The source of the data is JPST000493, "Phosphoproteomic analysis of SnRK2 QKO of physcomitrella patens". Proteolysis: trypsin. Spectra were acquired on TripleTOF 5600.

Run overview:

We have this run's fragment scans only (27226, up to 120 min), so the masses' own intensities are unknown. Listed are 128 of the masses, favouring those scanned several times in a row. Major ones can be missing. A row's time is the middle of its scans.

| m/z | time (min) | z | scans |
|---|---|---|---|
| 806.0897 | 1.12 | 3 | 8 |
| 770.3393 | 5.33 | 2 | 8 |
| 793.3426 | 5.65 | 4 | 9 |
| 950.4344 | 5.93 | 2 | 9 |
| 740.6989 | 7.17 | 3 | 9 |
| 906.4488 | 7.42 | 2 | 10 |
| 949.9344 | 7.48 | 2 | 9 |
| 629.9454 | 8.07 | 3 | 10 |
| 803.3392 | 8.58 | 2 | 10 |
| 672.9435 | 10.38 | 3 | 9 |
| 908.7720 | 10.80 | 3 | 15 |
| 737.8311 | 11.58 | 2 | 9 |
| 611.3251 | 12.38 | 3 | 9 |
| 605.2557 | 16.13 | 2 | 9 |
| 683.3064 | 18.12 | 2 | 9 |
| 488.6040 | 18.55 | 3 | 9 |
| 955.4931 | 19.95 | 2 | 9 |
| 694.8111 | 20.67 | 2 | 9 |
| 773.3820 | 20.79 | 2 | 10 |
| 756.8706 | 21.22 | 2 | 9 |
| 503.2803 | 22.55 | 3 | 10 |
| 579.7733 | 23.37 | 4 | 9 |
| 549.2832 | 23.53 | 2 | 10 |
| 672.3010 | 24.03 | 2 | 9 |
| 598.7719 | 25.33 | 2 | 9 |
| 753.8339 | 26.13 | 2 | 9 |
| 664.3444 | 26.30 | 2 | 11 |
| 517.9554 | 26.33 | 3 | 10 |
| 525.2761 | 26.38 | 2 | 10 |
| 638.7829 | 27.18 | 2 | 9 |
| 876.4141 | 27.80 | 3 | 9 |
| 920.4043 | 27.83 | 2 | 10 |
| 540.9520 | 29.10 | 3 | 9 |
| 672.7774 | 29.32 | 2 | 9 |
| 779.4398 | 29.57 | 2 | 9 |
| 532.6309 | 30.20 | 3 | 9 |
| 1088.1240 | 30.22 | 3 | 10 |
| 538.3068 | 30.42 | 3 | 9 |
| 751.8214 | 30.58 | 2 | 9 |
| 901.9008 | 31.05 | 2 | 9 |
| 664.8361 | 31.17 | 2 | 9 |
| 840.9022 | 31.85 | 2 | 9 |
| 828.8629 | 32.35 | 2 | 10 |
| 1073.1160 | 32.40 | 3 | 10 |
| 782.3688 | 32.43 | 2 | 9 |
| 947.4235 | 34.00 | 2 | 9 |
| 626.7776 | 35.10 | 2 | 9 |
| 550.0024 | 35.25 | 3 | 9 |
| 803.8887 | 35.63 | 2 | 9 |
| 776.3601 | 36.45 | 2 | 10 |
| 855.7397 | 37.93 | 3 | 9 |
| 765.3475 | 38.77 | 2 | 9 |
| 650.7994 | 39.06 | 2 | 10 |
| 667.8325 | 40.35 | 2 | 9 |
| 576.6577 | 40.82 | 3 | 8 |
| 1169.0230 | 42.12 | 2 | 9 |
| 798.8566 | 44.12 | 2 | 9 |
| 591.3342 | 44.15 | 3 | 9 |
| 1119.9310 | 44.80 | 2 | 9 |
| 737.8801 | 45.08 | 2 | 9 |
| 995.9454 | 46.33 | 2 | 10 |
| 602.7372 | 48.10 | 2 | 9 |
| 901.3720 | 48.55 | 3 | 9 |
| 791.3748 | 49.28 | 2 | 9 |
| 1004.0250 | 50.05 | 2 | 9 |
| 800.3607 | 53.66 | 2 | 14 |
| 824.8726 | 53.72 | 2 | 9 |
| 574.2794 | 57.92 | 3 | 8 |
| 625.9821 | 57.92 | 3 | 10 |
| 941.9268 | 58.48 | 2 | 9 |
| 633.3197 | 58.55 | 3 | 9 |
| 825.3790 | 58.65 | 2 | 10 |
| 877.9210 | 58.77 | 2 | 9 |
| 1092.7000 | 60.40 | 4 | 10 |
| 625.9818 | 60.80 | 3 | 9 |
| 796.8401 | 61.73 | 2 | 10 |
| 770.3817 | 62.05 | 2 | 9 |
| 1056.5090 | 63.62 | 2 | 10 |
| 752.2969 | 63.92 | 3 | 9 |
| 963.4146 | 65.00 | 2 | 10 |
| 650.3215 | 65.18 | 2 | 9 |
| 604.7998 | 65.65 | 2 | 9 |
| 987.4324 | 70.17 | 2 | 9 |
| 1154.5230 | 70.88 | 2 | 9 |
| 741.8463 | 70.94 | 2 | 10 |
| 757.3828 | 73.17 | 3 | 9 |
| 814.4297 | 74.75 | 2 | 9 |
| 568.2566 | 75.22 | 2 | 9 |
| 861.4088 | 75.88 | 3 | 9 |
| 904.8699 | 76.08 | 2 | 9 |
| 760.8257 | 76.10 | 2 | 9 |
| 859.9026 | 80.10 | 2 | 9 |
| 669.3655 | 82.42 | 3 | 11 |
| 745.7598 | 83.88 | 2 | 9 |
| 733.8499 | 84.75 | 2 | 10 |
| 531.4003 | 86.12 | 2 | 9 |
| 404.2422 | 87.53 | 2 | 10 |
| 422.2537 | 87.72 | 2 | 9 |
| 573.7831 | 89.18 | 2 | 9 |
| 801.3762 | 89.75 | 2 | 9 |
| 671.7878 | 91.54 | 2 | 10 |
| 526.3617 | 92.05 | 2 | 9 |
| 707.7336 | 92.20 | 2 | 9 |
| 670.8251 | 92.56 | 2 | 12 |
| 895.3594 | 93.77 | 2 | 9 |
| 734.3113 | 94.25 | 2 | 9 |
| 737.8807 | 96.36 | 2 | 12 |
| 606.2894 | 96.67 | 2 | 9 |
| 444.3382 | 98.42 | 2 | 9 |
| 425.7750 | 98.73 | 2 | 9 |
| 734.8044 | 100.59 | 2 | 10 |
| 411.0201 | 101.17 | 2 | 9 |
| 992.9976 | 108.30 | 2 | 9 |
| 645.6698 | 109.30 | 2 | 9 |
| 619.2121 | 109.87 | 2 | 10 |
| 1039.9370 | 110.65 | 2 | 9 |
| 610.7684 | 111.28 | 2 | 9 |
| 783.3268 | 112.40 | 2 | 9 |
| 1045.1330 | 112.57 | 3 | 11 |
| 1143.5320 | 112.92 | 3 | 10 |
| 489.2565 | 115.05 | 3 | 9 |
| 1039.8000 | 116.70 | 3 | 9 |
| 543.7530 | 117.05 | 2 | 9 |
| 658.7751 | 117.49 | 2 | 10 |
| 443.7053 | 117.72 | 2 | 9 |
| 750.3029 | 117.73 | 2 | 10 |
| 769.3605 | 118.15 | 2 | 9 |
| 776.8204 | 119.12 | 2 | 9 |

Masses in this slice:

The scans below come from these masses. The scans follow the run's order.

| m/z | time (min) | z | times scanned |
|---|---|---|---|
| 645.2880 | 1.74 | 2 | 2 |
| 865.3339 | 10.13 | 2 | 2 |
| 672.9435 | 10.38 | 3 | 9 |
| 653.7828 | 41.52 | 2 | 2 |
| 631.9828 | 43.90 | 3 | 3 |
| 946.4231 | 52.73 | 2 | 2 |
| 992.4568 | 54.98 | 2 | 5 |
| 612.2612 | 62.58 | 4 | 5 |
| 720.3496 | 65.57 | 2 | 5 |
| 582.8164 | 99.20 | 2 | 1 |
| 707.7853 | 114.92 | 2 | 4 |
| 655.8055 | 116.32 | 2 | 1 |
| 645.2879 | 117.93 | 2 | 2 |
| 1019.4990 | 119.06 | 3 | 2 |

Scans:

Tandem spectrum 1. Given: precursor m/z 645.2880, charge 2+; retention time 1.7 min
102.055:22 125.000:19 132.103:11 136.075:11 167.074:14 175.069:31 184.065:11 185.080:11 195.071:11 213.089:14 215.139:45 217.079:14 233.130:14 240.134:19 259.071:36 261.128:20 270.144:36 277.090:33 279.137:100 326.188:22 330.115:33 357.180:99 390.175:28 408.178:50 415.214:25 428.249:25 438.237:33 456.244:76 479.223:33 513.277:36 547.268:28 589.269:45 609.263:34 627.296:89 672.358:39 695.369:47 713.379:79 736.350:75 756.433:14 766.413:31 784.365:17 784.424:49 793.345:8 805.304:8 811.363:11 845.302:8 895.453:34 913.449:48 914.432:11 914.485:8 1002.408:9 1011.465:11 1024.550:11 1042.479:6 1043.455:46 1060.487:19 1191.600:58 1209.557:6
Labelled peaks: 132.103: y1 +L, 279.137: y2 +M(ox), 408.178: y3 +E, 479.223: y4 +A, 736.350: y7 +GSL, 1002.408: y9 +S(ph)V, 175.069: b2 +SS, 811.363: b8, 215.139: y2-64, 261.128: y2-18, 390.175: y3-18, 672.358: y7-64, 270.144: b3-18, 357.180: b4-98, 456.244: b5-98, 713.379: b8-98, 793.345: b8-18, 784.424: b9-98, 913.449: b10-98, 1060.487: b11-98, 102.055: immonium E
Match: SSLS(ph)VGSLAEM(ox)L (0.75) / SS(ph)LSVGSLAEM(ox)L (0.10) / S(ph)SLSVGSLAEM(ox)L (0.10)
Too few site-determining ions to place the modification firmly.

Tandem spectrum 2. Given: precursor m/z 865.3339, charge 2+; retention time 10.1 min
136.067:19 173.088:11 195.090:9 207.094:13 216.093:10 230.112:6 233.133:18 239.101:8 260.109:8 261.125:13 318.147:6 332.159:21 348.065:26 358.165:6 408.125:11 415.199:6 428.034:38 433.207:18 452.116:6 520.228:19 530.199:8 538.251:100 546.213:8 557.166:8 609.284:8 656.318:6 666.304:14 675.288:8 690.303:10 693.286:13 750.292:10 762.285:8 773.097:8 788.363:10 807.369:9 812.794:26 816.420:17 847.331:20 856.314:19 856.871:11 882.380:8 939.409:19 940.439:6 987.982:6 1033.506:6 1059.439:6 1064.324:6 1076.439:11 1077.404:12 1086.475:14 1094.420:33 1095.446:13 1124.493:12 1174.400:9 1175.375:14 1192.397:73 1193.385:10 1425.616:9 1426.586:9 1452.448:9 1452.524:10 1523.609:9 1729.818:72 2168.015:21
Labelled peaks: 207.094: y2 +TS, 538.251: y5 +PYA, 609.284: y6 +A, 666.304: y7 +G, 882.380: y9 +SE, 939.409: y10 +G, 1086.475: y11 +F, 216.093: b2 +TN, 557.166: b5 +SS(ph)S, 1192.397: b12, 1452.524: b14 +PY, 520.228: y5-18, 452.116: b4-18, 546.213: b6-98, 693.286: b7-98, 750.292: b8-98, 1094.420: b12-98, 1174.400: b12-18, 1175.375: b12-17, 1425.616: b15-98, 856.314: precursor-18(2+), 332.159: int APY, 433.207: int PYAT
Match: TNSS(ph)SSFGSEGAPYATS (0.45) / TNS(ph)SSSFGSEGAPYATS (0.30) / T(ph)NSSSSFGSEGAPYATS (0.15) / TNSSS(ph)SFGSEGAPYATS (0.05)
Too few site-determining ions to place the modification firmly.

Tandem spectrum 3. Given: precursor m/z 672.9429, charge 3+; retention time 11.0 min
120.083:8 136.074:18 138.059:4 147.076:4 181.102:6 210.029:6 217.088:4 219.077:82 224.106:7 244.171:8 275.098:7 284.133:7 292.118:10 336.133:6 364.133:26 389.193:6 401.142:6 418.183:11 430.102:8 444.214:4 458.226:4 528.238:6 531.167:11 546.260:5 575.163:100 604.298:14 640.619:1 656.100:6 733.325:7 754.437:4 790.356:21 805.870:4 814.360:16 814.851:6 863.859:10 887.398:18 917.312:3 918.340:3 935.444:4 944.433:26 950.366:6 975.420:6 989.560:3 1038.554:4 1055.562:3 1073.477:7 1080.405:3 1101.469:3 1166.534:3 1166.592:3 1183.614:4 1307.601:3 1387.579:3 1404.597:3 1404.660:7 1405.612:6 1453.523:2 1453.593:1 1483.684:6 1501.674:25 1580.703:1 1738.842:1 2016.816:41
Labelled peaks: 733.325: y5, 790.356: y6 +G, 887.398: y7 +P, 944.433: y8 +G, 1073.477: y9 +E, 1404.597: y12 +PSF, 1501.674: y13 +P, 528.238: y9-18(2+), 1387.579: y12-17, 1483.684: y13-18, 814.360: y15-98(2+), 275.098: b2-17, 975.420: b9-98, 2016.816: precursor, 120.083: immonium F, 136.074: immonium Y
Match: YQGS(ph)PPSFEGPGEYHER (0.95)

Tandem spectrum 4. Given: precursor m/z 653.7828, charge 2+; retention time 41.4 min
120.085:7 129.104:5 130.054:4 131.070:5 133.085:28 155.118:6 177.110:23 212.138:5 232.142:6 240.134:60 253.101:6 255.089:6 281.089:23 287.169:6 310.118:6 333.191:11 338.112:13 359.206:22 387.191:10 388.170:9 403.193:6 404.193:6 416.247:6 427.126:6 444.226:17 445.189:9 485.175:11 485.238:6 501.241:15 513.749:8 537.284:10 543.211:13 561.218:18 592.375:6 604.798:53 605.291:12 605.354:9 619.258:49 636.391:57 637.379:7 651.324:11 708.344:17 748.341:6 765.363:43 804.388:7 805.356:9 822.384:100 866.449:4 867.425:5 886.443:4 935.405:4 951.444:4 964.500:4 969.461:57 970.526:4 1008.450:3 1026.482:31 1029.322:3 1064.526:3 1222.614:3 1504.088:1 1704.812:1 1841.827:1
Labelled peaks: 232.142: y2 +GR, 333.191: y3 +T, 537.284: y5 +GF, 651.324: y6 +N, 708.344: y7 +G, 765.363: y8 +G, 822.384: y9 +G, 969.461: y10 +F, 485.238: y10(2+), 1026.482: y11 +G, 513.749: y11(2+), 281.089: b2 +S(ph)L, 338.112: b3 +G, 485.175: b4 +F, 748.341: y8-17, 804.388: y9-18, 805.356: y9-17, 403.193: y9-17(2+), 951.444: y10-18, 1008.450: y11-18, 240.134: b3-98, 444.226: b5-98, 501.241: b6-98, 253.101: a2, 310.118: a3, 604.798: precursor-98(2+)
Match: S(ph)LGFGGGNGFTGR (0.99)

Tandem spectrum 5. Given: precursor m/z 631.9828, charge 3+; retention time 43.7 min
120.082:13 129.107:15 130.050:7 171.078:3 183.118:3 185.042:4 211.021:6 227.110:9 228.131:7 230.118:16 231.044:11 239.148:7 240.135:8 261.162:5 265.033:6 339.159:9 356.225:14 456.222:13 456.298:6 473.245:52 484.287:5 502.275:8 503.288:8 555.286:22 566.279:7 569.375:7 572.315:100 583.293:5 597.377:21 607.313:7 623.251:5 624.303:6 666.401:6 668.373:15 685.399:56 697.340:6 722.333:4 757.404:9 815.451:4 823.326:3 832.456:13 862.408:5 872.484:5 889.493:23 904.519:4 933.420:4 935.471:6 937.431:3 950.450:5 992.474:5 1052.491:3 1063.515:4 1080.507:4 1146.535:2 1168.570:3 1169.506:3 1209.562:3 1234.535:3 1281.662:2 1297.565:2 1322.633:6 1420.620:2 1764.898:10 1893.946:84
Labelled peaks: 473.245: y4, 572.315: y5 +V, 685.399: y6 +L, 832.456: y7 +F, 889.493: y8 +G, 1297.565: y9 +C(gsh), 356.225: b3 +KQV, 484.287: b4 +Q, 597.377: b5 +I, 1209.562: b8 +C(gsh)GF, 1322.633: b9 +L, 456.222: y4-17, 555.286: y5-17, 668.373: y6-17, 815.451: y7-17, 239.148: b2-18, 240.135: b2-17, 569.375: a5, 120.082: immonium F
Match: KQVQIC(gsh)GFLVSRPN (0.90)

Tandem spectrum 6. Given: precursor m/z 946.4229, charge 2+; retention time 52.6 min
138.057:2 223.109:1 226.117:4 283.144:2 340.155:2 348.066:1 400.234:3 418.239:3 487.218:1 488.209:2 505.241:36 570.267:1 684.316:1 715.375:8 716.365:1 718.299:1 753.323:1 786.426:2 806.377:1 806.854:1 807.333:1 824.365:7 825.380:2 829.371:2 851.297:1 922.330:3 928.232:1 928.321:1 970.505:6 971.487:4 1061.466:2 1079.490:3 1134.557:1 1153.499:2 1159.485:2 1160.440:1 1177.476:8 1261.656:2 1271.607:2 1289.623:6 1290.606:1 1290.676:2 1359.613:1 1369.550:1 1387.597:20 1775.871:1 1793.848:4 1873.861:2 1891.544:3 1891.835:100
Labelled peaks: 223.109: y2 +GF, 505.241: y5 +PQG, 715.375: y7 +PL, 786.426: y8 +A, 970.505: y10 +PS, 829.371: y16(2+), 570.267: b5, 684.316: b6 +N, 851.297: b7 +S(ph), 922.330: b8 +A, 1177.476: b11 +PSA, 1387.597: b13 +PL, 806.854: b15(2+) +PQ, 488.209: y5-17, 753.323: b7-98, 824.365: b8-98, 1079.490: b11-98, 1160.440: b11-17, 1289.623: b13-98, 1359.613: a13, 1891.835: precursor, 226.117: int PQ
Match: FSPHTNS(ph)APSAPLPQGGF (0.99)

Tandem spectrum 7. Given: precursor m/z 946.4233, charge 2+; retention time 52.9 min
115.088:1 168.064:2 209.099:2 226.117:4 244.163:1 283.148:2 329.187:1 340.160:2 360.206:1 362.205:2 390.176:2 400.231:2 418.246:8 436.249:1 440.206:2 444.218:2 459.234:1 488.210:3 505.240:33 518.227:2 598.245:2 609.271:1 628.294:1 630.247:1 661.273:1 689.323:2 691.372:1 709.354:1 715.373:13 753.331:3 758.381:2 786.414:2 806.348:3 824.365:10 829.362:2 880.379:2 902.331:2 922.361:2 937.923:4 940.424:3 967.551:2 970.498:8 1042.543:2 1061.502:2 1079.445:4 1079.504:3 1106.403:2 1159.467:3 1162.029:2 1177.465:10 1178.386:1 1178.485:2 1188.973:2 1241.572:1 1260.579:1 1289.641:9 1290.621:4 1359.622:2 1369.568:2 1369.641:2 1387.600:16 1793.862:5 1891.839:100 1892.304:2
Same precursor as scan 6 and at about the same time. The peaks in common include that scan's b11, b13, y5, y7, y8 and y10.
Labelled peaks: 505.240: y5, 715.373: y7 +PL, 786.414: y8 +A, 970.498: y10 +PS, 1177.465: b11, 1387.600: b13 +PL, 390.176: y4-18, 488.210: y5-17, 753.331: b7-98, 824.365: b8-98, 1891.839: precursor, 340.160: int PQGG
Match: FSPHTNS(ph)APSAPLPQGGF (0.60) / FS(ph)PHTNSAPSAPLPQGGF (0.20) / FSPHT(ph)NSAPSAPLPQGGF (0.10)
Too few site-determining ions to place the modification firmly.

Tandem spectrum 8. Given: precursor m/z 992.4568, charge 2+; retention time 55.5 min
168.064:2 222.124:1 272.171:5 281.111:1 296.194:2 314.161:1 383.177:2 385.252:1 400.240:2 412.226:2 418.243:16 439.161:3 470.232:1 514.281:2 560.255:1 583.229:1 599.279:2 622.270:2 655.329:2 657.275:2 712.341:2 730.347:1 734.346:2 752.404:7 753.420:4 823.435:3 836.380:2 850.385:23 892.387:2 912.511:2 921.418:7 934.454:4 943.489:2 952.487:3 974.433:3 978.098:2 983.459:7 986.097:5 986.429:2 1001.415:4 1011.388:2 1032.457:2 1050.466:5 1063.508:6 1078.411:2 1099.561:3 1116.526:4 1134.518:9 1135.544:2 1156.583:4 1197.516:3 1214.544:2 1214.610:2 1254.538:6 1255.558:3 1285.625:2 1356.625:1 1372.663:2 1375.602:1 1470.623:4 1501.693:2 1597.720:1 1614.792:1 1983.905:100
Labelled peaks: 272.171: y2 +PR, 850.385: y8, 921.418: y9 +A, 1050.466: y10 +E, 1197.516: y11 +F, 599.279: y11(2+), 1254.538: y12 +G, 1470.623: y14 +SE, 892.387: y17(2+) +IAE, 385.252: b4, 514.281: b5 +E, 730.347: b7 +SE, 934.454: b9 +GF, 1063.508: b10 +E, 1134.518: b11 +A, 412.226: y4-98, 752.404: y8-98, 823.435: y9-98, 952.487: y10-98, 1032.457: y10-18, 1099.561: y11-98, 1156.583: y12-98, 1285.625: y13-98, 1372.663: y14-98, 1501.693: y15-98, 296.194: b3-18, 712.341: b7-18, 1116.526: b11-18, 1614.792: b17-98, 983.459: precursor-18(2+), 1983.905: precursor
Match: LSIAESEGFEAPGSVAS(ph)PR (0.98)

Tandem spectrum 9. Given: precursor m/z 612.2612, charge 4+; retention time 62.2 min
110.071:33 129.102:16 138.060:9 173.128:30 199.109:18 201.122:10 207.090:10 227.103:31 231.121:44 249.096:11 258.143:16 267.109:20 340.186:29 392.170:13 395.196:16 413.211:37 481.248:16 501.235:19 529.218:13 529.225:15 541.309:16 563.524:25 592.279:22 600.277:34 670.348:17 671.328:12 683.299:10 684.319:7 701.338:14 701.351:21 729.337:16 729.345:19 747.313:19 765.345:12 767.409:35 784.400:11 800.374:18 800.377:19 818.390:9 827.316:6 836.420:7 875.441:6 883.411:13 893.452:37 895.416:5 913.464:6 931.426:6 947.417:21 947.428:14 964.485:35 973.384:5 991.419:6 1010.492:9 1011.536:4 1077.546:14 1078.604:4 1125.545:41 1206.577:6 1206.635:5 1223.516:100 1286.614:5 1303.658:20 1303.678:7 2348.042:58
Labelled peaks: 413.211: y3 +HEK, 541.309: y4 +K, 670.348: y5 +E, 767.409: y6 +P, 991.419: y8 +GS(ph), 201.122: b2 +TV, 827.316: b7, 129.102: y1-18, 258.143: y2-18, 395.196: y3-18, 836.420: y7-98, 893.452: y8-98, 964.485: y9-98, 1303.658: y12-98, 592.279: b6-98, 729.345: b7-98, 800.377: b8-98, 947.417: b9-98, 1286.614: b12-98, 173.128: a2, 1223.516: precursor(2+), 340.186: int PEL, 110.071: immonium H
Match: TVS(ph)HGQHAM(ox)PELAGS(ph)PEKHEK (0.95)

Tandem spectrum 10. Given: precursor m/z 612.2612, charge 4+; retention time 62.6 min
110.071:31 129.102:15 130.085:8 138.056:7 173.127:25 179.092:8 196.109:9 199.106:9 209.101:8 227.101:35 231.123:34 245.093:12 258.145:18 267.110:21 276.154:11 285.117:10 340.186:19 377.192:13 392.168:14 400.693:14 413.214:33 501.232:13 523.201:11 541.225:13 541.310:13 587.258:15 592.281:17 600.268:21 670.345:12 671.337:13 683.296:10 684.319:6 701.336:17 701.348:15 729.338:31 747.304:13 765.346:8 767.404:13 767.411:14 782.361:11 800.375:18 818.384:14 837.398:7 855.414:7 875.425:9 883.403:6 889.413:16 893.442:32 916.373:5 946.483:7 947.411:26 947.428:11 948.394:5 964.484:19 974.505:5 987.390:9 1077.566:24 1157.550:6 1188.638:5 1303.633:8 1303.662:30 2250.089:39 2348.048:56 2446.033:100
The same precursor as scan 9 and at about the same time. Shared peaks include scan 9's y3, y4, y5 and y6.
Labelled peaks: 276.154: y2 +EK, 413.214: y3 +H, 541.310: y4 +K, 670.345: y5 +E, 767.404: y6 +P, 701.336: y12(2+), 523.201: b9(2+), 129.102: y1-18, 130.085: y1-17, 258.145: y2-18, 893.442: y8-98, 964.484: y9-98, 1077.566: y10-98, 1157.550: y10-18, 1303.662: y12-98, 592.281: b6-98, 729.338: b7-98, 800.375: b8-98, 400.693: b8-98(2+), 947.411: b9-98, 587.258: b11-98(2+), 173.127: a2, 2446.033: precursor, 340.186: int PEL, 110.071: immonium H
Match: TVS(ph)HGQHAM(ox)PELAGS(ph)PEKHEK (0.75) / T(ph)VSHGQHAM(ox)PELAGS(ph)PEKHEK (0.20)
Too few site-determining ions to place the modification firmly.

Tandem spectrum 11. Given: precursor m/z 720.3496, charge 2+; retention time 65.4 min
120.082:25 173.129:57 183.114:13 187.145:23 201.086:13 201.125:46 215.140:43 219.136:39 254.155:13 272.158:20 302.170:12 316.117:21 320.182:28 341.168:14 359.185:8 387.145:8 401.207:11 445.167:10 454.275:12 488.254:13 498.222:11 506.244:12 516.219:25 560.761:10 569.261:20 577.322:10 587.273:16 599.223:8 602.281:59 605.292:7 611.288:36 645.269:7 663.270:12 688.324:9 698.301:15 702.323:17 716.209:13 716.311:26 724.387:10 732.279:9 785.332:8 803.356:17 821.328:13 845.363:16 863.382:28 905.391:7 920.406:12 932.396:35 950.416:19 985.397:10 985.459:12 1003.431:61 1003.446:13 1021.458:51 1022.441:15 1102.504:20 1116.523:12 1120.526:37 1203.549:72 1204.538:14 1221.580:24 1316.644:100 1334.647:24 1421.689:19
Labelled peaks: 219.136: y2 +LS, 320.182: y3 +T, 577.322: y6 +SAV, 724.387: y7 +F, 201.125: b2 +TV, 272.158: b3 +A, 401.207: b4 +E, 587.273: b6 +DA, 716.311: b7 +E, 863.382: b8 +F, 950.416: b9 +S, 1021.458: b10 +A, 1120.526: b11 +V, 1221.580: b12 +T, 1334.647: b13 +L, 302.170: y3-18, 183.114: b2-18, 254.155: b3-18, 498.222: b5-18, 569.261: b6-18, 698.301: b7-18, 845.363: b8-18, 932.396: b9-18, 1003.431: b10-18, 1102.504: b11-18, 1203.549: b12-18, 1316.644: b13-18, 173.129: a2, 688.324: a7, 187.145: int TL-28, 215.140: int TL, 316.117: int AED, 120.082: immonium F
Match: TVAEDAEFSAVTLS (0.99)

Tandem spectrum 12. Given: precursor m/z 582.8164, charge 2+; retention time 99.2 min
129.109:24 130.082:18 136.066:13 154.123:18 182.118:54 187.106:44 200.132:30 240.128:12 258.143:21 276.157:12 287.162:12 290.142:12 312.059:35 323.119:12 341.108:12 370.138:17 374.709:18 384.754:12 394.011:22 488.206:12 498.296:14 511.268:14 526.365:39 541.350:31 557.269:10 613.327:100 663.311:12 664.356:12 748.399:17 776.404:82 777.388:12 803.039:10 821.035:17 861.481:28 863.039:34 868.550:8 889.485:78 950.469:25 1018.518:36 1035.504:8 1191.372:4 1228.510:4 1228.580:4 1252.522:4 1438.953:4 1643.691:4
Labelled peaks: 276.157: y2 +EK, 498.296: b4, 613.327: b5 +D, 776.404: b6 +Y, 889.485: b7 +I, 1018.518: b8 +E, 258.143: y2-18, 748.399: a6, 861.481: a7
Match: LLRDDYIEK (0.95)

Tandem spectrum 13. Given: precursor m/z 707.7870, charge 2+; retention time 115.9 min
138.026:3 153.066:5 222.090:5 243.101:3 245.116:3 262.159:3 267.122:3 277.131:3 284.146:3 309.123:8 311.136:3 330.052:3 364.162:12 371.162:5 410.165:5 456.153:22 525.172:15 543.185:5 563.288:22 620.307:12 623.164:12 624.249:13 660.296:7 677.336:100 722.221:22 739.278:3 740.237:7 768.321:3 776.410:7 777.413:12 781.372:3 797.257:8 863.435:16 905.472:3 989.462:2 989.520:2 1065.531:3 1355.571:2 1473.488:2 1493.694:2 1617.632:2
Labelled peaks: no assignments
Match: none found

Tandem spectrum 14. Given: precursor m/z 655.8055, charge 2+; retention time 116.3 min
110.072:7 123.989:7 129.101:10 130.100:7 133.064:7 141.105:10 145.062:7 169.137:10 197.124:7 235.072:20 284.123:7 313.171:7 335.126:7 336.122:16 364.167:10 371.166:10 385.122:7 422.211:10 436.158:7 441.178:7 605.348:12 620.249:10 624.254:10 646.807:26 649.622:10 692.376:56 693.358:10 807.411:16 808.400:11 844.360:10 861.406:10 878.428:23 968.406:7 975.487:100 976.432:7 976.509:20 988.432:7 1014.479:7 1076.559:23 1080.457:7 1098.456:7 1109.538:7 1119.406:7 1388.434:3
Labelled peaks: 605.348: y5, 692.376: y6 +S, 807.411: y7 +D, 878.428: y8 +A, 975.487: y9 +P, 235.072: b2 +SM(ox), 336.122: b3 +T, 861.406: y8-17, 646.807: precursor-18(2+), 284.123: int PAD
Match: SM(ox)TPADSPVSFR (0.99)

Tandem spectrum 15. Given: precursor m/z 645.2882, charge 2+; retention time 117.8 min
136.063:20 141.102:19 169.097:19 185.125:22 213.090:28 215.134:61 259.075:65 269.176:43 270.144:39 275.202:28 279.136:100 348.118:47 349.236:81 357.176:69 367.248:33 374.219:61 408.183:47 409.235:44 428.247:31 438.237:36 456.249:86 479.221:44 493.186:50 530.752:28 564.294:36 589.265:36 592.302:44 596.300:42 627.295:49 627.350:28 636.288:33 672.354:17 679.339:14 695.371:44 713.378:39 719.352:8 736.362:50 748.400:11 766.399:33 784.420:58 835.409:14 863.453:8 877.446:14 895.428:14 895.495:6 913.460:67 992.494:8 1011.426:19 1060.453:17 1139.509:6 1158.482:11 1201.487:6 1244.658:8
Labelled peaks: 279.136: y2 +M(ox)L, 408.183: y3 +E, 479.221: y4 +A, 592.302: y5 +L, 679.339: y6 +S, 736.362: y7 +G, 835.409: y8 +V, 1011.426: b10, 1158.482: b11 +M(ox), 270.144: b3-18, 357.176: b4-98, 456.249: b5-98, 713.378: b8-98, 784.420: b9-98, 913.460: b10-98, 596.300: precursor-98(2+), 636.288: precursor-18(2+)
Match: SSLS(ph)VGSLAEM(ox)L (0.45) / S(ph)SLSVGSLAEM(ox)L (0.25) / SS(ph)LSVGSLAEM(ox)L (0.25)
Too few site-determining ions to place the modification firmly.

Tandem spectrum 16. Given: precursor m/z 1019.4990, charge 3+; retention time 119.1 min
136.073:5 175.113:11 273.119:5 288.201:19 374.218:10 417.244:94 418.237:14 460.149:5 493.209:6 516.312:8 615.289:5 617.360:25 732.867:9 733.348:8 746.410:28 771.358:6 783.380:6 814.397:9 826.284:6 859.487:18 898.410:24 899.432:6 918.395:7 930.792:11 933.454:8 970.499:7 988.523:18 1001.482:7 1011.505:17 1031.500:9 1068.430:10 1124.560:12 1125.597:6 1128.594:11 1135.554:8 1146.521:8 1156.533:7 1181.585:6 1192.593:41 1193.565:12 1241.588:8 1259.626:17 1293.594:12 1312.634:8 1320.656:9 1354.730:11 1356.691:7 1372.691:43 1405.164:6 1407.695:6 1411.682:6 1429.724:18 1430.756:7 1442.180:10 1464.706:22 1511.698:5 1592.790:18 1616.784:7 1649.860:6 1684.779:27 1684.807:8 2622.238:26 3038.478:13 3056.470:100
Labelled peaks: 288.201: y2 +IR, 417.244: y3 +E, 516.312: y4 +V, 617.360: y5 +T, 746.410: y6 +E, 859.487: y7 +I, 988.523: y8 +E, 1135.554: y9 +M(ox), 1192.593: y10 +G, 1407.695: y12 +NT, 1464.706: y13 +G, 732.867: y13(2+), 814.397: y14(2+) +Y, 1684.779: y15 +G, 899.432: y16(2+) +I, 1031.500: b10, 1146.521: b11 +D, 1259.626: b12 +L, 1372.691: b13 +I, 1429.724: b14 +G, 1592.790: b15 +Y, 1128.594: y10-64, 771.358: b8-18, 1241.588: b12-18, 1411.682: b14-18, 2622.238: b25-18, 3056.470: precursor, 273.119: int GNT, 136.073: immonium Y
Match: FTPPTGSTELDLIGYGNTGM(ox)EIETVEIR (0.99)

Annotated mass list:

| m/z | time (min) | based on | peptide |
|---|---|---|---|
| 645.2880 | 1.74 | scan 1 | SSLS(ph)VGSLAEM(ox)L (site uncertain) |
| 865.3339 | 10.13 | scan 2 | TNSS(ph)SSFGSEGAPYATS (site uncertain) |
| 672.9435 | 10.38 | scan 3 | YQGS(ph)PPSFEGPGEYHER |
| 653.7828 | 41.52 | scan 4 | S(ph)LGFGGGNGFTGR |
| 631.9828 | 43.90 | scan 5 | KQVQIC(gsh)GFLVSRPN |
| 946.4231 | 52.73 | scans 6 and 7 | FSPHTNS(ph)APSAPLPQGGF |
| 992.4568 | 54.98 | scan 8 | LSIAESEGFEAPGSVAS(ph)PR |
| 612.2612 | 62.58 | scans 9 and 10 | TVS(ph)HGQHAM(ox)PELAGS(ph)PEKHEK |
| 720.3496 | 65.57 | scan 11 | TVAEDAEFSAVTLS |
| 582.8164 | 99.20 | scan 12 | LLRDDYIEK |
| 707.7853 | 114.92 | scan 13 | no label |
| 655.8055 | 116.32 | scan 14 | SM(ox)TPADSPVSFR |
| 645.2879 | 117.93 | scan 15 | SSLS(ph)VGSLAEM(ox)L (site uncertain) |
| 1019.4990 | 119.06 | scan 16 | FTPPTGSTELDLIGYGNTGM(ox)EIETVEIR |